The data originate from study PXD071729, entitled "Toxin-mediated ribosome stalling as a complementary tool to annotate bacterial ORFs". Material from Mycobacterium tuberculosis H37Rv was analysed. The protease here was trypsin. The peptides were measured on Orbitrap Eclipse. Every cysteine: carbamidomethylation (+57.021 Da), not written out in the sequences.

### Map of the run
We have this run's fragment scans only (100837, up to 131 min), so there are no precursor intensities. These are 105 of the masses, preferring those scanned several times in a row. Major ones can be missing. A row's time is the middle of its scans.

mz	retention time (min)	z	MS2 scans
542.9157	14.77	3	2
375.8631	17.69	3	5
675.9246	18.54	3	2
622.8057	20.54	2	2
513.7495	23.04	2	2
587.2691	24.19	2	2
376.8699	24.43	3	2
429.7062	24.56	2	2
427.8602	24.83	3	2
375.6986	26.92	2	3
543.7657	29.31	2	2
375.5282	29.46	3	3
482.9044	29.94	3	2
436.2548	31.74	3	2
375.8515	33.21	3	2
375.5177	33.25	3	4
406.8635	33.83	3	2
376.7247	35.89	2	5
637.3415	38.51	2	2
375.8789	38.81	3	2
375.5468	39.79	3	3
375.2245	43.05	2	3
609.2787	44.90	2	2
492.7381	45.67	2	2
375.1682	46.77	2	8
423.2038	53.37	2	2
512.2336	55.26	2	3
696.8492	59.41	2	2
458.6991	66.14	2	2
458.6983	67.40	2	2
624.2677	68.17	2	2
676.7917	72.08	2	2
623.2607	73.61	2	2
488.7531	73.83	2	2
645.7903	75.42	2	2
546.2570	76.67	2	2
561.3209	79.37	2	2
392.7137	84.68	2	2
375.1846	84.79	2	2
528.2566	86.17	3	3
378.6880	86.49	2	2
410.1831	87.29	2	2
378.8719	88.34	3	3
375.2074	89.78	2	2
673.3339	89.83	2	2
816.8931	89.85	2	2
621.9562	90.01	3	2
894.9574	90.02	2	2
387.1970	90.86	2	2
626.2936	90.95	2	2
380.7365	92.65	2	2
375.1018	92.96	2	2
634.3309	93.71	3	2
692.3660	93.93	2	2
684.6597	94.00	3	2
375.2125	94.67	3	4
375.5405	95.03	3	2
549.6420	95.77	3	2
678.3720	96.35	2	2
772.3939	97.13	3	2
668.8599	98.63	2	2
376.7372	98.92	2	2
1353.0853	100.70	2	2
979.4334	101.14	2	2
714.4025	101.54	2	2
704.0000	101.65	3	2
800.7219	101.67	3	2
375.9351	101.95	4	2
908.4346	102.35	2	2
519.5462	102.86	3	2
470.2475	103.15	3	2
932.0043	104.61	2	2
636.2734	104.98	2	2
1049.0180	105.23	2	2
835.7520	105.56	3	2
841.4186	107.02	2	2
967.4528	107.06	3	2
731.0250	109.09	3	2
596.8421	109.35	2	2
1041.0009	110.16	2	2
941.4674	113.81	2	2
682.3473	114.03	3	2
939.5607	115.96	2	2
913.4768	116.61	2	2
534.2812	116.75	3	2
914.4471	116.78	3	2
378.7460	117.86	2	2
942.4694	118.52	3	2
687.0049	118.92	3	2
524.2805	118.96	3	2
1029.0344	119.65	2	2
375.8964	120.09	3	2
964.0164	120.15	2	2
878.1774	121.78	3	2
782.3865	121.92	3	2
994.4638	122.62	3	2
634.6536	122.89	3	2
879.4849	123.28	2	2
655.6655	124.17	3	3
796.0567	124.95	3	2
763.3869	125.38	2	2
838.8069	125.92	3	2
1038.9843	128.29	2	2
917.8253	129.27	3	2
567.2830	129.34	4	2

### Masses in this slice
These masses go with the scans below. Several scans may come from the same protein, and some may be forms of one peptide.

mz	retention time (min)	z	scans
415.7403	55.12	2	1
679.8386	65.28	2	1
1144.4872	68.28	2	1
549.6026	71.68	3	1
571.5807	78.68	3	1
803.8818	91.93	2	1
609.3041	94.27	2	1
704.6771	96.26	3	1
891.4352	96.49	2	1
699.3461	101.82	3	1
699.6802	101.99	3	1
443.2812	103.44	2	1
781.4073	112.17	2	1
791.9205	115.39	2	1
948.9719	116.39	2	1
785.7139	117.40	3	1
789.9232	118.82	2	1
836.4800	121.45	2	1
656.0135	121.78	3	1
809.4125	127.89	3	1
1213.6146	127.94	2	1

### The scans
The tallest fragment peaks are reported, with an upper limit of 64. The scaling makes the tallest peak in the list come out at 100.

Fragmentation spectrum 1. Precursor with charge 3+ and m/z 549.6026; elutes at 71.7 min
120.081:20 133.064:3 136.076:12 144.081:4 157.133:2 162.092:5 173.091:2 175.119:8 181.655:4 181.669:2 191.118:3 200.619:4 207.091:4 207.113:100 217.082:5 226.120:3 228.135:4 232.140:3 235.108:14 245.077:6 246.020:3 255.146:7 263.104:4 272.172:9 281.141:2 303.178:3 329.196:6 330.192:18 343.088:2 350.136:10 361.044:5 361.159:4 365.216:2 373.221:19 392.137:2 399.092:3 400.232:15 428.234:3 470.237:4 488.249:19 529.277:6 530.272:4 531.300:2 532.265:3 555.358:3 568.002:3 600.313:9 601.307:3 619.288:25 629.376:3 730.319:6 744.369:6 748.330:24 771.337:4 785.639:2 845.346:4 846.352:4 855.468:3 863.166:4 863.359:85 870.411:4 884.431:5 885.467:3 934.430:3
Assigned peaks: 175.12 [y1 +R], 232.14 [y2 +G], 303.18 [y3 +A], 400.23 [y4 +P], 200.62 [y4++], 529.28 [y5 +E], 600.31 [y6 +A], 934.43 [y10], 488.25 [b5], 884.43 [b10], 470.24 [b5-H2O], 136.08 [immonium Y]
Ranked matches: {"VPGYAPQGGGYAEPAGR": 0.99}
From: FHA domain-containing protein FhaA (fhaA, P71590)
Further peaks fit a co-eluting peptide: SFDEMDTPR, charge 2, m/z 549.23; its peaks: 235.11 [b2], 272.17 [y2], 350.14 [b3], 373.22 [y3], 619.29 [y5], 748.33 [y6], 863.36 [y7]

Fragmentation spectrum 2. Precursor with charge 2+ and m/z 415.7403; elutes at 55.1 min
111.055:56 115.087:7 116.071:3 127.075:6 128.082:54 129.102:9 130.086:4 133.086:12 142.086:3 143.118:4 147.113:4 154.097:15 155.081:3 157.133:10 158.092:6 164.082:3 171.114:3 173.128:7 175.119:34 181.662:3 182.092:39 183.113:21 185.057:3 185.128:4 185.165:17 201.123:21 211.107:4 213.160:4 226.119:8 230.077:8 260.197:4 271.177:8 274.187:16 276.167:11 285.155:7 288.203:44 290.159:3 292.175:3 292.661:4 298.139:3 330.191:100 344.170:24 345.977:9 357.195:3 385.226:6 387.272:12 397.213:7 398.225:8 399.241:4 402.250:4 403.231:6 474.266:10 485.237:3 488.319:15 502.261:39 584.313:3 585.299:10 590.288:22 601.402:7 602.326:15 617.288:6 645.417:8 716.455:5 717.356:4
Assigned peaks: 175.12 [y1 +R], 288.20 [y2 +L], 387.27 [y3 +V], 488.32 [y4 +T], 601.40 [y5 +L], 230.08 [b2 +DN], 158.09 [y1-NH3], 271.18 [y2-NH3]
Ranked matches: {"DNLTVLR": 0.99}
From: dTDP-glucose 4,6-dehydratase (rmlB, P9WN65)

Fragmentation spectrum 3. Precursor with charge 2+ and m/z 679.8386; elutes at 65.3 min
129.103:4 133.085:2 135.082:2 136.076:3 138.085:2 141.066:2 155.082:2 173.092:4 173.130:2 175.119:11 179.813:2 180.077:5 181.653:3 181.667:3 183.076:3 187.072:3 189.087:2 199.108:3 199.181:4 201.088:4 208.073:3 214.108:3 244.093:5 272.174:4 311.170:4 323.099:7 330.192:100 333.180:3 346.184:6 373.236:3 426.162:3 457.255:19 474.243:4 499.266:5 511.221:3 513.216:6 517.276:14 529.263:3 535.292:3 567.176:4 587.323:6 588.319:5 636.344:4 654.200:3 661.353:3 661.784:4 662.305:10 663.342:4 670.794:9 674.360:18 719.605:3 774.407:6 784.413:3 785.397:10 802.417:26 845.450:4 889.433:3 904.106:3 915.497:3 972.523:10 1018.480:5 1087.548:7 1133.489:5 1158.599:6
Assigned peaks: 175.12 [y1 +R], 346.18 [y3 +GN], 474.24 [y4 +Q], 587.32 [y5 +L], 674.36 [y6 +S], 802.42 [y7 +Q], 915.50 [y8 +I], 972.52 [y9 +G], 1087.55 [y10 +D], 1158.60 [y11 +A], 201.09 [b2 +EA], 784.41 [y7-H2O], 785.40 [y7-NH3], 183.08 [b2-H2O], 426.16 [b5-H2O], 173.09 [a2], 244.09 [internal ADG]
Ranked matches: {"EAADGIQSLQGNR": 0.99}
From: FHA domain-containing protein FhaA (fhaA, P71590)

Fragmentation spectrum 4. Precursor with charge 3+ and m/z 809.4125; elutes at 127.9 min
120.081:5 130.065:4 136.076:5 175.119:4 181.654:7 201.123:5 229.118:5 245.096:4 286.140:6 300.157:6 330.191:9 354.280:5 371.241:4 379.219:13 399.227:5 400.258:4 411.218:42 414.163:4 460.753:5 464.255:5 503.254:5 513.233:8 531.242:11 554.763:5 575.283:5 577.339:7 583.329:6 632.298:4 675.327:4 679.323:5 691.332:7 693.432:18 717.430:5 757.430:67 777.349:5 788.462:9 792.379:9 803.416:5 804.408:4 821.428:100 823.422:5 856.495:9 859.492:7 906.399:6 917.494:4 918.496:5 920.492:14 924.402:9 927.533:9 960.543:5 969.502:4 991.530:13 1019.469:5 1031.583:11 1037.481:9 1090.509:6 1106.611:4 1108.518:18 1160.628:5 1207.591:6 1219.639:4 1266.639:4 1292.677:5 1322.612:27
Assigned peaks: 464.26 [y4], 577.34 [y5 +I], 821.43 [y7 +PM(ox)], 411.22 [y7++], 920.49 [y8 +V], 460.75 [y8++], 991.53 [y9 +A], 1219.64 [y11 +DL], 531.24 [b6], 632.30 [b7 +T], 924.40 [b9 +YE], 1037.48 [b10 +L], 1108.52 [b11 +A], 1207.59 [b12 +V], 1322.61 [b13 +D], 400.26 [y4-CH4SO], 757.43 [y7-CH4SO], 804.41 [y7-NH3], 379.22 [y7-CH4SO++], 856.50 [y8-CH4SO], 927.53 [y9-CH4SO], 414.16 [b5-H2O], 513.23 [b6-H2O], 777.35 [b8-H2O], 1019.47 [b10-H2O], 1090.51 [b11-H2O], 803.42 [parent-H2O+++], 201.12 [internal VT], 229.12 [internal EV], 245.10 [internal PM(ox)], 286.14 [internal AVD], 300.16 [internal DLA], 399.23 [internal LAVD], 675.33 [internal PM(ox)IGM(ox)L], 136.08 [immonium Y]
Ranked matches: {"GSGTEVTYELAVDLAVPM(ox)IGM(ox)LK": 0.99}
From: Conserved protein TB16.3 (TB16.3, O53519)

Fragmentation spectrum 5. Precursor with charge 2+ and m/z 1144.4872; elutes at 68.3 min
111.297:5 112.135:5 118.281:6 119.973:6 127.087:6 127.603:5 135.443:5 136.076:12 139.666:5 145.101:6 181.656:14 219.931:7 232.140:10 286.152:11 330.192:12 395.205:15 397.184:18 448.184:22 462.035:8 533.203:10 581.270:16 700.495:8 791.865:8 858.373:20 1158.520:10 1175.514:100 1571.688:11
Assigned peaks: 232.14 [y2 +GR], 395.21 [y3 +Y], 581.27 [y5 +GE], 858.37 [y8 +GGY], 1175.51 [y11 +PGY], 1571.69 [y16], 533.20 [b6], 397.18 [internal PGGGQ], 136.08 [immonium Y]
Ranked matches: {"(pyro)-QSGGYGPSPGGGQPGYGGYGEYGR": 0.90}
From: FHA domain-containing protein FhaA (fhaA, P71590)

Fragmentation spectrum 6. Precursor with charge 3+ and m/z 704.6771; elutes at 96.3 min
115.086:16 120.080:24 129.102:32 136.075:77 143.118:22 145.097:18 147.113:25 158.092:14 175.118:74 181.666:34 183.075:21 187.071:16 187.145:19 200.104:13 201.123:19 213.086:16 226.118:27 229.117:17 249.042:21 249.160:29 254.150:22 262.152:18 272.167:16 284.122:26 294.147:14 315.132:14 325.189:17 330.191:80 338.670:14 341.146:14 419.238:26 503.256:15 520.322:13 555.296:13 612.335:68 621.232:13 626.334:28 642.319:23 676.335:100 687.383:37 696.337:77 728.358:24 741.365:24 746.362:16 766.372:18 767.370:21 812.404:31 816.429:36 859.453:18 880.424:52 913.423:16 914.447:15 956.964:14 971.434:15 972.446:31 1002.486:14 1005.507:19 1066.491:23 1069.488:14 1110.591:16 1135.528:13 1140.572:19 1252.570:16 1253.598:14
Assigned peaks: 147.11 [y1 +K], 294.15 [y2 +M(ox)], 676.34 [y6], 338.67 [y6++], 187.07 [b2 +AD], 746.36 [b7], 859.45 [b8 +I], 767.37 [b14++], 129.10 [y1-H2O], 612.34 [y6-CH4SO], 913.42 [y9-CH4SO], 728.36 [b7-H2O], 284.12 [internal ADP], 341.15 [internal ADPG], 136.08 [immonium Y]
Ranked matches: {"ADKTTQTIYIDADPGEVM(ox)K": 0.90}
From: Conserved protein TB16.3 (TB16.3, O53519)

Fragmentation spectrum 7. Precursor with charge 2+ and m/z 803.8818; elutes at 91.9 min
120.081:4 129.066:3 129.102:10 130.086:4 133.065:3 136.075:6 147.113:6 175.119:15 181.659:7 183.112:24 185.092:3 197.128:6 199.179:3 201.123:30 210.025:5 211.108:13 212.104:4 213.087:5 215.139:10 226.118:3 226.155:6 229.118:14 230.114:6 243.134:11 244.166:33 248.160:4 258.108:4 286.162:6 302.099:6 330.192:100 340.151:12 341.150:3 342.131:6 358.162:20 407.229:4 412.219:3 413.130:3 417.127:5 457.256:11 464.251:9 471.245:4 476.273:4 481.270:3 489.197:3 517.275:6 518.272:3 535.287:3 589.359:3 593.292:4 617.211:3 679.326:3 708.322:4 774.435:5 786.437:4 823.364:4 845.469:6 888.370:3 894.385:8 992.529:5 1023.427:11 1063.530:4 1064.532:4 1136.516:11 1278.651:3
Assigned peaks: 147.11 [y1 +K], 244.17 [y2 +P], 407.23 [y3 +Y], 464.25 [y4 +G], 593.29 [y5 +E], 708.32 [y6 +D], 894.39 [y8 +AD], 1023.43 [y9 +E], 1136.52 [y10 +L], 229.12 [b2 +EV], 358.16 [b3 +E], 471.25 [b4 +I], 129.10 [y1-H2O], 130.09 [y1-NH3], 226.16 [y2-H2O], 211.11 [b2-H2O], 340.15 [b3-H2O], 201.12 [a2], 302.10 [internal ADD], 417.13 [internal DDEG], 136.08 [immonium Y]
Ranked matches: {"EVEILEADDEGYPK": 0.99}
From: Conserved protein TB16.3 (TB16.3, O53519)

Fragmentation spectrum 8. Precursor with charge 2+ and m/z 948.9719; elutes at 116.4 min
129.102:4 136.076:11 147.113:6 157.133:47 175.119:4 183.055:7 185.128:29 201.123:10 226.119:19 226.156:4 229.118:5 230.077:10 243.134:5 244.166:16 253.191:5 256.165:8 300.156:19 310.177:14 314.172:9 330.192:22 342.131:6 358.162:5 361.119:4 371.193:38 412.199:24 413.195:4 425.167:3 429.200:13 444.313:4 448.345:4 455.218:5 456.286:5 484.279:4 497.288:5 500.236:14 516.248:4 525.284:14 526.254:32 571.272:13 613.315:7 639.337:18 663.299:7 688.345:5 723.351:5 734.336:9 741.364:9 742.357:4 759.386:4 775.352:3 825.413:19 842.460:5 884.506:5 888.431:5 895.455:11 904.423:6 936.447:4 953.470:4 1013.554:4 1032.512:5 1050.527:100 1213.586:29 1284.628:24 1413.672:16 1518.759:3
Assigned peaks: 147.11 [y1 +K], 310.18 [y2 +Y], 526.25 [y4 +SE], 639.34 [y5 +I], 825.41 [y6 +W], 953.47 [y7 +Q], 1050.53 [y8 +P], 1213.59 [y9 +Y], 1284.63 [y10 +A], 1413.67 [y11 +E], 185.13 [b2 +AI], 256.17 [b3 +A], 371.19 [b4 +D], 484.28 [b5 +I], 613.32 [b6 +E], 129.10 [y1-H2O], 936.45 [y7-NH3], 1032.51 [y8-H2O], 157.13 [a2], 456.29 [a5], 201.12 [internal IS], 226.12 [internal PQ], 229.12 [internal DI], 243.13 [internal IE], 300.16 [internal IAD], 314.17 [internal IEA], 358.16 [internal DIE], 412.20 [internal PQW], 429.20 [internal ADIE], 516.25 [internal WISE], 525.28 [internal PQWI], 136.08 [immonium Y]
Ranked matches: {"AIADIEAYPQWISEYK": 0.99}
From: Conserved protein TB16.3 (TB16.3, O53519)

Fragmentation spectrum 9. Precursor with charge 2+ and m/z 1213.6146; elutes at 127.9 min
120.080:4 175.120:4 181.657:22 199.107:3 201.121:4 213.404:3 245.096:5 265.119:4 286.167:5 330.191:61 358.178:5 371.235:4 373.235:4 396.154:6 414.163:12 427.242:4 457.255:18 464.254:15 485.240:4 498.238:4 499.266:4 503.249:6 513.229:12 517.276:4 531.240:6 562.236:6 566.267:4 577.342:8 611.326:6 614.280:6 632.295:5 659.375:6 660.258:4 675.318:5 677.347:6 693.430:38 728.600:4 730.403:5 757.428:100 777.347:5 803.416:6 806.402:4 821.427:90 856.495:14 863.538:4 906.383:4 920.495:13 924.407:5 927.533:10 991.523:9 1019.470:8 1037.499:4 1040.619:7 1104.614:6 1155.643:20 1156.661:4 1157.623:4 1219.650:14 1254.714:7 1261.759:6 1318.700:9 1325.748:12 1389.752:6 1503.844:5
Same neutral mass as scan 4, at another charge and at about the same time. Shared peaks include scan 4's b9, b10, y4, y5, y7, y8, y9 and y11.
Assigned peaks: 464.25 [y4], 577.34 [y5 +I], 821.43 [y7 +PM(ox)], 920.50 [y8 +V], 991.52 [y9 +A], 1104.61 [y10 +L], 1219.65 [y11 +D], 1318.70 [y12 +V], 1389.75 [y13 +A], 531.24 [b6], 632.30 [b7 +T], 924.41 [b9 +YE], 1037.50 [b10 +L], 757.43 [y7-CH4SO], 856.50 [y8-CH4SO], 927.53 [y9-CH4SO], 1040.62 [y10-CH4SO], 1155.64 [y11-CH4SO], 1254.71 [y12-CH4SO], 1325.75 [y13-CH4SO], 414.16 [b5-H2O], 513.23 [b6-H2O], 614.28 [b7-H2O], 777.35 [b8-H2O], 906.38 [b9-H2O], 1019.47 [b10-H2O], 503.25 [a6], 358.18 [internal PM(ox)I], 562.24 [internal PM(ox)IGM(ox)], 675.32 [internal PM(ox)IGM(ox)L]
Ranked matches: {"GSGTEVTYELAVDLAVPM(ox)IGM(ox)LK": 0.99}
From: Conserved protein TB16.3 (TB16.3, O53519)

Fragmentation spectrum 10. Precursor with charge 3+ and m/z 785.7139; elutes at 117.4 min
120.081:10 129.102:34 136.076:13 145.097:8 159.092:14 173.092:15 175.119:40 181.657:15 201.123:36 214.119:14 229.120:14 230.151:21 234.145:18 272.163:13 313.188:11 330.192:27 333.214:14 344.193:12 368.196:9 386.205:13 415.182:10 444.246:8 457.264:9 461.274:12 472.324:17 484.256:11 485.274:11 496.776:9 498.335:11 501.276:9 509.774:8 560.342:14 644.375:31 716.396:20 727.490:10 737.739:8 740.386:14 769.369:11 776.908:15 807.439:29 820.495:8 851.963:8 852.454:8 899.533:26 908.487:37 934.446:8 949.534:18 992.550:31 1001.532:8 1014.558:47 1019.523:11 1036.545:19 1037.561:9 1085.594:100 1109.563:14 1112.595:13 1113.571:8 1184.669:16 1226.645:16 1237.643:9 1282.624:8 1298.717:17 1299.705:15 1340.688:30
Assigned peaks: 175.12 [y1 +R], 472.32 [y4 +VVV], 644.38 [y6 +GD], 807.44 [y7 +Y], 908.49 [y8 +T], 1036.55 [y9 +Q], 229.12 [b2 +DL], 415.18 [b4 +AD], 1019.52 [y9-NH3], 509.77 [y9-H2O++], 201.12 [a2], 272.16 [a3], 136.08 [immonium Y], 159.09 [immonium W]
Ranked matches: {"DLADYIQEQGWQTYGDVVVR": 0.90}
From: FHA domain-containing protein FhaA (fhaA, P71590)
Further peaks fit a co-eluting peptide: TKNNYEFLVQVSK, charge 2, m/z 785.42; its peaks: 230.15 [b2], 234.15 [y2], 333.21 [y3], 344.19 [b3], 461.27 [y4], 560.34 [y5], 820.50 [y7], 949.53 [y8], 1109.56 [b9], 1112.60 [y9], 1226.65 [y10], 1340.69 [y11]

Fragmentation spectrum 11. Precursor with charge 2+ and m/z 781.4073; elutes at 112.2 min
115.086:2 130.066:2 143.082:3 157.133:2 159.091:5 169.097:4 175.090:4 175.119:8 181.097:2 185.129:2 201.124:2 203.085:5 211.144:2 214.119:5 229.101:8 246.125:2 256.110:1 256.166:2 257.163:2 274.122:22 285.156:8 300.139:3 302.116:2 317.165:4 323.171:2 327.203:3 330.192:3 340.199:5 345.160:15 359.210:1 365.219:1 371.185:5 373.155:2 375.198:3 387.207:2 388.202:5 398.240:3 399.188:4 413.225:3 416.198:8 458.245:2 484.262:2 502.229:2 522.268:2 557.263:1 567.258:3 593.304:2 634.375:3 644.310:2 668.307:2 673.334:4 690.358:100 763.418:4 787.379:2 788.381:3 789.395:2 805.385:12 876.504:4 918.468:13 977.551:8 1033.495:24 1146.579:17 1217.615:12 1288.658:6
Assigned peaks: 634.38 [y6], 763.42 [y7 +E], 876.50 [y8 +L], 977.55 [y9 +T], 399.19 [b4], 567.26 [b5-H2O], 668.31 [b6-H2O], 159.09 [immonium W]
Ranked matches: {"(pyro)-QSLSWTLESSSLLK": 0.90}
From: Conserved protein TB16.3 (TB16.3, O53519)
Further peaks fit a co-eluting peptide: AAMAALDIDPAFAER, charge 2, m/z 781.39; its peaks: 143.08 [b2], 175.12 [y1], 274.12 [b3], 345.16 [b4], 375.20 [y3], 416.20 [b5], 522.27 [y4], 593.30 [y5], 644.31 [b7], 690.36 [y6], 805.39 [y7], 918.47 [y8], 1033.50 [y9], 1146.58 [y10], 1217.62 [y11], 1288.66 [y12]

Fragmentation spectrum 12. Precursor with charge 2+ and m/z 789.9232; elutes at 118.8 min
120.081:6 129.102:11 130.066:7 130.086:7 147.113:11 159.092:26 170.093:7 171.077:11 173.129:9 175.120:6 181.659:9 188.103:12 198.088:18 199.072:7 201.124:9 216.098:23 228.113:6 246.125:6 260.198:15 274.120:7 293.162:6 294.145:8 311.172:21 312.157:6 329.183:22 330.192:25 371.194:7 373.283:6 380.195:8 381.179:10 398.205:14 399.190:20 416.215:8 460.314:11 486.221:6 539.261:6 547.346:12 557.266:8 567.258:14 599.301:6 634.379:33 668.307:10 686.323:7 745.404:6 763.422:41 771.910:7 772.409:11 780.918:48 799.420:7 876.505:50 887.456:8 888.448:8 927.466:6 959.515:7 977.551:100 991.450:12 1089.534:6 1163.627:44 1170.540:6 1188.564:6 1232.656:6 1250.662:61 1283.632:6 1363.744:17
Relative to scan 11, this peptide measures about 17.03 Da heavier. The peaks in common include scan 11's y6, y7, y8 and y9. Shifted by that mass: scan 11's b4 to 416.22.
Assigned peaks: 147.11 [y1 +K], 260.20 [y2 +L], 373.28 [y3 +L], 460.31 [y4 +S], 547.35 [y5 +S], 634.38 [y6 +S], 763.42 [y7 +E], 876.51 [y8 +L], 977.55 [y9 +T], 1163.63 [y10 +W], 1250.66 [y11 +S], 1363.74 [y12 +L], 216.10 [b2 +QS], 329.18 [b3 +L], 416.22 [b4 +S], 129.10 [y1-H2O], 130.09 [y1-NH3], 745.40 [y7-H2O], 1232.66 [y11-H2O], 198.09 [b2-H2O], 199.07 [b2-NH3], 311.17 [b3-H2O], 312.16 [b3-NH3], 398.21 [b4-H2O], 399.19 [b4-NH3], 686.32 [b6-NH3], 927.47 [b8-H2O], 1188.56 [b11-H2O], 188.10 [a2], 780.92 [parent-H2O++], 173.13 [internal SL-CO], 201.12 [internal SL], 246.13 [internal SW-CO], 274.12 [internal SW], 159.09 [immonium W]
Ranked matches: {"QSLSWTLESSSLLK": 0.99}
From: Conserved protein TB16.3 (TB16.3, O53519)

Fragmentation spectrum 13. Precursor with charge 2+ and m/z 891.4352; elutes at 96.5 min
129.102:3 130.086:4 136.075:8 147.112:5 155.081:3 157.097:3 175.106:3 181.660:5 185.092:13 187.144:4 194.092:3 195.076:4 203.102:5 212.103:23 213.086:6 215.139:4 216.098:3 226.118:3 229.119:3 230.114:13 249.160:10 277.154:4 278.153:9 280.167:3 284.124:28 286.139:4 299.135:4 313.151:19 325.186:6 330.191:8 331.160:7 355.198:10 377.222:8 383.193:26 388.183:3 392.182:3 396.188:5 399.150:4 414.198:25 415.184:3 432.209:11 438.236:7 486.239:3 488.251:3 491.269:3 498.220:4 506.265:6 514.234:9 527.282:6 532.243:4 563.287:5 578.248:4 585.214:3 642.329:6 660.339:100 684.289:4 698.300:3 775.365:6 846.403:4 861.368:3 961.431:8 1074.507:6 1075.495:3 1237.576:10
Assigned peaks: 147.11 [y1 +K], 278.15 [y2 +M], 377.22 [y3 +V], 506.27 [y4 +E], 563.29 [y5 +G], 660.34 [y6 +P], 775.37 [y7 +D], 846.40 [y8 +A], 961.43 [y9 +D], 1074.51 [y10 +I], 1237.58 [y11 +Y], 203.10 [b2 +TT], 331.16 [b3 +Q], 432.21 [b4 +T], 129.10 [y1-H2O], 130.09 [y1-NH3], 488.25 [y4-H2O], 642.33 [y6-H2O], 185.09 [b2-H2O], 313.15 [b3-H2O], 414.20 [b4-H2O], 415.18 [b4-NH3], 527.28 [b5-H2O], 175.11 [a2], 155.08 [internal PG], 187.14 [internal TI-CO], 212.10 [internal TQ-H2O], 213.09 [internal DP], 215.14 [internal TI], 229.12 [internal ID], 230.11 [internal TQ], 249.16 [internal IY-CO], 277.15 [internal IY], 284.12 [internal ADP], 286.14 [internal GEV], 383.19 [internal PGEV], 392.18 [internal YID], 399.15 [internal DADP], 514.23 [internal PGEVM], 136.08 [immonium Y]
Ranked matches: {"TTQTIYIDADPGEVMK": 0.99}
From: Conserved protein TB16.3 (TB16.3, O53519)

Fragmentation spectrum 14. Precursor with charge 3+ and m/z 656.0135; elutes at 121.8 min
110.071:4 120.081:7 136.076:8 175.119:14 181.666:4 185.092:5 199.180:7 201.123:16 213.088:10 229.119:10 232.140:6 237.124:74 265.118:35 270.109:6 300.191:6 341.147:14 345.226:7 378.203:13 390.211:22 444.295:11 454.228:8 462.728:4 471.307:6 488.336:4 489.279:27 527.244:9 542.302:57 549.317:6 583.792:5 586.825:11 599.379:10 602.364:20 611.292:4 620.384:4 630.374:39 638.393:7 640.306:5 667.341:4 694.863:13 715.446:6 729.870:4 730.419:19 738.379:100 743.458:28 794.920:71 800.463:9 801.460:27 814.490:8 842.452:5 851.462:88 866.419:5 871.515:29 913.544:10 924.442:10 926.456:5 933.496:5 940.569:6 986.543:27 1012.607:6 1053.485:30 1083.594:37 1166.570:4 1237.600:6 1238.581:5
Assigned peaks: 175.12 [y1 +R], 715.45 [y6], 586.83 [y10++], 694.86 [y12++ +SE], 738.38 [y13++ +S], 794.92 [y14++ +I], 851.46 [y15++ +L], 265.12 [b2 +TY], 378.20 [b3 +L], 729.87 [y13-NH3++], 842.45 [y15-H2O++], 237.12 [a2], 201.12 [internal IS], 136.08 [immonium Y]
Ranked matches: {"TYLISSEGERDNLTVLR": 0.90}
From: dTDP-glucose 4,6-dehydratase (rmlB, P9WN65)
Further peaks fit a co-eluting peptide: IDPDGAIWVLGR, charge 2, m/z 656.36; its peaks: 229.12 [b2], 232.14 [y2], 345.23 [y3], 444.30 [y4], 630.37 [y5], 743.46 [y6], 814.49 [y7], 871.52 [y8], 986.54 [y9], 1083.59 [y10]

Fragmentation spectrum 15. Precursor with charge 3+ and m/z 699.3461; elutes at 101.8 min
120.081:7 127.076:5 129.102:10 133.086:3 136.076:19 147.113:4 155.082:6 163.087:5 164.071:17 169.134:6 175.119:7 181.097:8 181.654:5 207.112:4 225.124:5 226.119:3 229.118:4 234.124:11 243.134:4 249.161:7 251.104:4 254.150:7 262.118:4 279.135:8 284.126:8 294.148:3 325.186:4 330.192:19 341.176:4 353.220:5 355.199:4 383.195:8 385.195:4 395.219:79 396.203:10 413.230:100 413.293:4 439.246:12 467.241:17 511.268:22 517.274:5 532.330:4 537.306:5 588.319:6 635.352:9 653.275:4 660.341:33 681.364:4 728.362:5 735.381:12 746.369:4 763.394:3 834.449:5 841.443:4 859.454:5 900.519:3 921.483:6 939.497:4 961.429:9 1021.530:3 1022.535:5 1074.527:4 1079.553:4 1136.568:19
Against scan 6, the neutral mass is about 15.99 Da lighter. Shared peaks include that scan's b7, b8 and y1. Moved by the same mass: scan 6's y6 to 660.34.
Assigned peaks: 147.11 [y1 +K], 660.34 [y6], 961.43 [y9 +DAD], 1074.53 [y10 +I], 746.37 [b7], 859.45 [b8 +I], 1022.54 [b9 +Y], 129.10 [y1-H2O], 728.36 [b7-H2O], 841.44 [b8-H2O], 136.08 [immonium Y]
Ranked matches: {"ADKTTQTIYIDADPGEVMK": 0.90}
From: Conserved protein TB16.3 (TB16.3, O53519)

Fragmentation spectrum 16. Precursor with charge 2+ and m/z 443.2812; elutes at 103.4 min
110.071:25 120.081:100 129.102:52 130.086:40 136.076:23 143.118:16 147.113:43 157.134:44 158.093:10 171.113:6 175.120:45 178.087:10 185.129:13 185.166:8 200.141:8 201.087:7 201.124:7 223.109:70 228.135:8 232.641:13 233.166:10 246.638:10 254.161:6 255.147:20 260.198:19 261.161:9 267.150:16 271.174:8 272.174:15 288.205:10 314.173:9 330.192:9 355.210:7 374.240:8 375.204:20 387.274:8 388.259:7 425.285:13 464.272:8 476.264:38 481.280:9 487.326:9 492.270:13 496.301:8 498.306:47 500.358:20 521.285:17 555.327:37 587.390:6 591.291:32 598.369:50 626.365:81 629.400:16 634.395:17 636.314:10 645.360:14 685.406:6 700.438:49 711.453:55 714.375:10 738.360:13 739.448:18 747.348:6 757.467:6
Assigned peaks: 147.11 [y1 +K], 260.20 [y2 +L], 388.26 [y4 +GA], 498.31 [b4], 555.33 [b5 +G], 626.37 [b6 +A], 739.45 [b7 +L], 129.10 [y1-H2O], 130.09 [y1-NH3], 481.28 [b4-NH3], 598.37 [a6], 711.45 [a7]
Ranked matches: {"RLIDGALK": 0.99}
From: Conserved protein TB16.3 (TB16.3, O53519)

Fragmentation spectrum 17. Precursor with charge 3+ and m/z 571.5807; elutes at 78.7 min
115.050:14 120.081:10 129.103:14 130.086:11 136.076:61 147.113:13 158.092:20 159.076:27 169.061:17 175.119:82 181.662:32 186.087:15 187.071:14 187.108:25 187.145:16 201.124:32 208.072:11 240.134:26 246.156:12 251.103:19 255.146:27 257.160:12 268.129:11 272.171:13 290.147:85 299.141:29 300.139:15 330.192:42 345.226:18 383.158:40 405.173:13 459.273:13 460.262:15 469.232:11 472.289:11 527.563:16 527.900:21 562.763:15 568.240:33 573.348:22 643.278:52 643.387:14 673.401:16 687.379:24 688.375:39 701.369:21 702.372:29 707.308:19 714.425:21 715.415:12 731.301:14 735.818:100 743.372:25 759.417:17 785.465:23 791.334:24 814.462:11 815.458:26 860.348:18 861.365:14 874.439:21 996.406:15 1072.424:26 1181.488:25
Assigned peaks: 175.12 [y1 +R], 290.15 [y2 +D], 405.17 [y3 +D], 568.24 [y4 +Y], 731.30 [y5 +Y], 860.35 [y6 +E], 1072.42 [y8 +PD], 643.28 [y10++ +GR], 707.31 [y11++ +Q], 735.82 [y12++ +G], 115.05 [b2 +GG], 158.09 [y1-NH3], 791.33 [y13-NH3++], 136.08 [immonium Y]
Ranked matches: {"GGQGQGRPDEYYDDR": 0.99}
From: FHA domain-containing protein FhaA (fhaA, P71590)

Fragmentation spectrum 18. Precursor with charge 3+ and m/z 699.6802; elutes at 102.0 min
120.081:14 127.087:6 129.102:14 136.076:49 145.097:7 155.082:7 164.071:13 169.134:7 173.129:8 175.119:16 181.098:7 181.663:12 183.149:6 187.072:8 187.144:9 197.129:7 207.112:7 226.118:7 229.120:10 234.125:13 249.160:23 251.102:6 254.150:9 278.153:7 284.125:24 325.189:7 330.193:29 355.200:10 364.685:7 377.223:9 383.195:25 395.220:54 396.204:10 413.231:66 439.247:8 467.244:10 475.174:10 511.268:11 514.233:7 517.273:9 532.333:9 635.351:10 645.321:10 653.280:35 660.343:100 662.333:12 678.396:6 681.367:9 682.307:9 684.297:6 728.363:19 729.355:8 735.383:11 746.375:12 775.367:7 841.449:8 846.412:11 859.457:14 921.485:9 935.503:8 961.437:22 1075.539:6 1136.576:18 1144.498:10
Assigned peaks: 278.15 [y2 +MK], 377.22 [y3 +V], 660.34 [y6 +PGE], 775.37 [y7 +D], 846.41 [y8 +A], 961.44 [y9 +D], 187.07 [b2 +AD], 517.27 [b5 +KTT], 645.32 [b6 +Q], 746.38 [b7 +T], 859.46 [b8 +I], 129.10 [y1-H2O], 728.36 [b7-H2O], 729.36 [b7-NH3], 364.69 [b7-H2O++], 841.45 [b8-H2O], 284.13 [internal ADP], 383.20 [internal PGEV], 514.23 [internal PGEVM], 136.08 [immonium Y]
Ranked matches: {"ADKTTQTIYIDADPGEVMK as its M+1 isotope": 0.99}
From: Conserved protein TB16.3 (TB16.3, O53519)

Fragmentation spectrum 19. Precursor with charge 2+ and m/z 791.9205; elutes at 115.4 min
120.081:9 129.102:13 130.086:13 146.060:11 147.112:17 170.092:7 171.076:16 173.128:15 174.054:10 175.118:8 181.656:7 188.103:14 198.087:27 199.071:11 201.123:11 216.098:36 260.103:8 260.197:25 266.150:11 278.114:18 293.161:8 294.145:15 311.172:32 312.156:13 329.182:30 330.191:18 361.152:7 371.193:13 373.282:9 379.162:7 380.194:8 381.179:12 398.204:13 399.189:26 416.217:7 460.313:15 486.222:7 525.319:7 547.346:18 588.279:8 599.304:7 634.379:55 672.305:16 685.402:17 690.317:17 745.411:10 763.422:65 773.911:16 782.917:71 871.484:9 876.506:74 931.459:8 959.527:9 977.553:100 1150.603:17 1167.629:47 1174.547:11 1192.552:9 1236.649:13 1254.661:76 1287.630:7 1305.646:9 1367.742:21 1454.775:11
Against scan 12, this peptide measures about 3.99 Da heavier. Recurring here: that scan's y2, y3, y4, y5, y6, y7, y8 and y9. Shifted by that mass: that scan's y10 to 1167.63, y11 to 1254.66, y12 to 1367.74.
Assigned peaks: 147.11 [y1 +K], 260.20 [y2 +L], 373.28 [y3 +L], 460.31 [y4 +S], 547.35 [y5 +S], 634.38 [y6 +S], 763.42 [y7 +E], 876.51 [y8 +L], 977.55 [y9 +T], 1167.63 [y10 +W(kyn)], 1254.66 [y11 +S], 1367.74 [y12 +L], 1454.78 [y13 +S], 216.10 [b2 +QS], 329.18 [b3 +L], 416.22 [b4 +S], 129.10 [y1-H2O], 130.09 [y1-NH3], 745.41 [y7-H2O], 1150.60 [y10-NH3], 1236.65 [y11-H2O], 198.09 [b2-H2O], 199.07 [b2-NH3], 311.17 [b3-H2O], 312.16 [b3-NH3], 398.20 [b4-H2O], 399.19 [b4-NH3], 588.28 [b5-H2O], 690.32 [b6-NH3], 931.46 [b8-H2O], 1192.55 [b11-H2O], 188.10 [a2], 782.92 [parent-H2O++], 173.13 [internal SL-CO], 201.12 [internal SL], 260.10 [internal SW(kyn)-H2O], 278.11 [internal SW(kyn)], 361.15 [internal SW(kyn)T-H2O], 379.16 [internal SW(kyn)T]
Ranked matches: {"QSLSW(kyn)TLESSSLLK": 0.90}
From: Conserved protein TB16.3 (TB16.3, O53519)

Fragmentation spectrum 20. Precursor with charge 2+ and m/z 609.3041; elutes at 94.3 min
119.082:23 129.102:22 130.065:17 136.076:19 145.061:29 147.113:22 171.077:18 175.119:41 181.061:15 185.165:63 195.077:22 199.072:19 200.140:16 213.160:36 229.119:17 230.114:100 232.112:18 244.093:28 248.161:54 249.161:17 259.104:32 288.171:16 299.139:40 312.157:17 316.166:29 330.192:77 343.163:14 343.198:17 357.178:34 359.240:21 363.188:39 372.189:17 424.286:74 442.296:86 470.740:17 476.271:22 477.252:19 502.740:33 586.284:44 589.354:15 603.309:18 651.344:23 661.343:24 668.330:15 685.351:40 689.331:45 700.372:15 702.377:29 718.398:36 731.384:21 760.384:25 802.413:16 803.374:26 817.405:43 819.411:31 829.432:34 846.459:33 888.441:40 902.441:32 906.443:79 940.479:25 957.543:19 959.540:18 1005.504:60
Assigned peaks: 175.12 [y1 +R], 359.24 [y3 +AI], 603.31 [y5 +ED], 702.38 [y6 +V], 817.41 [y7 +D], 888.44 [y8 +A], 586.28 [y5-NH3], 685.35 [y6-NH3], 199.07 [b2-H2O], 312.16 [b3-H2O]
Ranked matches: {"ESLADVEDAIR": 0.99}
From: dTDP-glucose 4,6-dehydratase (rmlB, P9WN65)
Further peaks fit a co-eluting peptide: SGNLQELIDTK, charge 2, m/z 609.32; its peaks: 145.06 [b2], 147.11 [y1], 248.16 [y2], 259.10 [b3], 363.19 [y3], 372.19 [b4], 476.27 [y4], 589.35 [y5], 718.40 [y6], 846.46 [y7], 959.54 [y8]

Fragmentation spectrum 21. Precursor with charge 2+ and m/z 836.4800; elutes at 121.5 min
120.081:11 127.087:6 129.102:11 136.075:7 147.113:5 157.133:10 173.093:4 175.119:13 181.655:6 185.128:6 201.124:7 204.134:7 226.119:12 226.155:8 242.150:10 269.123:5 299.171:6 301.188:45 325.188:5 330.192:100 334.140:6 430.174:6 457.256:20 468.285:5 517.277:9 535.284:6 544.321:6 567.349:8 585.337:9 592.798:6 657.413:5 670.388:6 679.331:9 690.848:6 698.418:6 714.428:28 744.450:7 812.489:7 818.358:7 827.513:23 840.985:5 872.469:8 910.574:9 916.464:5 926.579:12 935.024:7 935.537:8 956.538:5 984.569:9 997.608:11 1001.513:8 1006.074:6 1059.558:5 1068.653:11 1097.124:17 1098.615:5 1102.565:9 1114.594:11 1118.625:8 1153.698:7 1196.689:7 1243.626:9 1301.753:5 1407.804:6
Assigned peaks: 147.11 [y1 +K], 204.13 [y2 +G], 301.19 [y3 +P], 585.34 [y7], 698.42 [y8 +I], 910.57 [y10 +VL], 1153.70 [y13 +GSV], 185.13 [b2 +AI], 242.15 [b3 +G], 129.10 [y1-H2O], 157.13 [a2], 120.08 [immonium F]
Ranked matches: {"AIGEFGSVVLIGGAVPGK as its M+1 isotope": 0.98}
From: Sulfate transport system permease protein CysT (cysT, P71745)

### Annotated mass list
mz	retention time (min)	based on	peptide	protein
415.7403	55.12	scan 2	DNLTVLR	rmlB
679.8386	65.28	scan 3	EAADGIQSLQGNR	fhaA
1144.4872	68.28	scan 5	(pyro)-QSGGYGPSPGGGQPGYGGYGEYGR	fhaA
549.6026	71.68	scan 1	VPGYAPQGGGYAEPAGR	fhaA
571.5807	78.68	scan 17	GGQGQGRPDEYYDDR	fhaA
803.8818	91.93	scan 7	EVEILEADDEGYPK	TB16.3
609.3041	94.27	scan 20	ESLADVEDAIR	rmlB
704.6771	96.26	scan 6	ADKTTQTIYIDADPGEVM(ox)K	TB16.3
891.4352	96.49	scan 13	TTQTIYIDADPGEVMK	TB16.3
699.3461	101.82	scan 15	ADKTTQTIYIDADPGEVMK	TB16.3
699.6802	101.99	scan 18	ADKTTQTIYIDADPGEVMK as its M+1 isotope	TB16.3
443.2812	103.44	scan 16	RLIDGALK	TB16.3
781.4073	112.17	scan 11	(pyro)-QSLSWTLESSSLLK	TB16.3
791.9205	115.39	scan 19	QSLSW(kyn)TLESSSLLK	TB16.3
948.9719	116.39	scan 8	AIADIEAYPQWISEYK	TB16.3
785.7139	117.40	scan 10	DLADYIQEQGWQTYGDVVVR	fhaA
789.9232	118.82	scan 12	QSLSWTLESSSLLK	TB16.3
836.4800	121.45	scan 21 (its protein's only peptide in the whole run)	AIGEFGSVVLIGGAVPGK as its M+1 isotope	cysT (rests on one peptide)
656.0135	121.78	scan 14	TYLISSEGERDNLTVLR	rmlB
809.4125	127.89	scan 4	GSGTEVTYELAVDLAVPM(ox)IGM(ox)LK	TB16.3
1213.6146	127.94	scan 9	GSGTEVTYELAVDLAVPM(ox)IGM(ox)LK	TB16.3

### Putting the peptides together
- Scans 1, 3, 5, 10 and 17: 5 peptides of FHA domain-containing protein FhaA (fhaA, P71590). These scans cover residues 43-55, 88-107, 164-178, 300-323 and 385-401 of its 527 residues.
- Scans 2, 14 and 20: 3 peptides of dTDP-glucose 4,6-dehydratase (rmlB, P9WN65). These scans cover residues 42-52 and 235-251 of its 331 residues.
- Scans 4, 6, 7, 8, 9, 11, 12, 13, 15, 16, 18 and 19: 7 peptides of Conserved protein TB16.3 (TB16.3, O53519). These scans cover residues 2-50, 76-89, 101-123 and 129-136 of its 144 residues.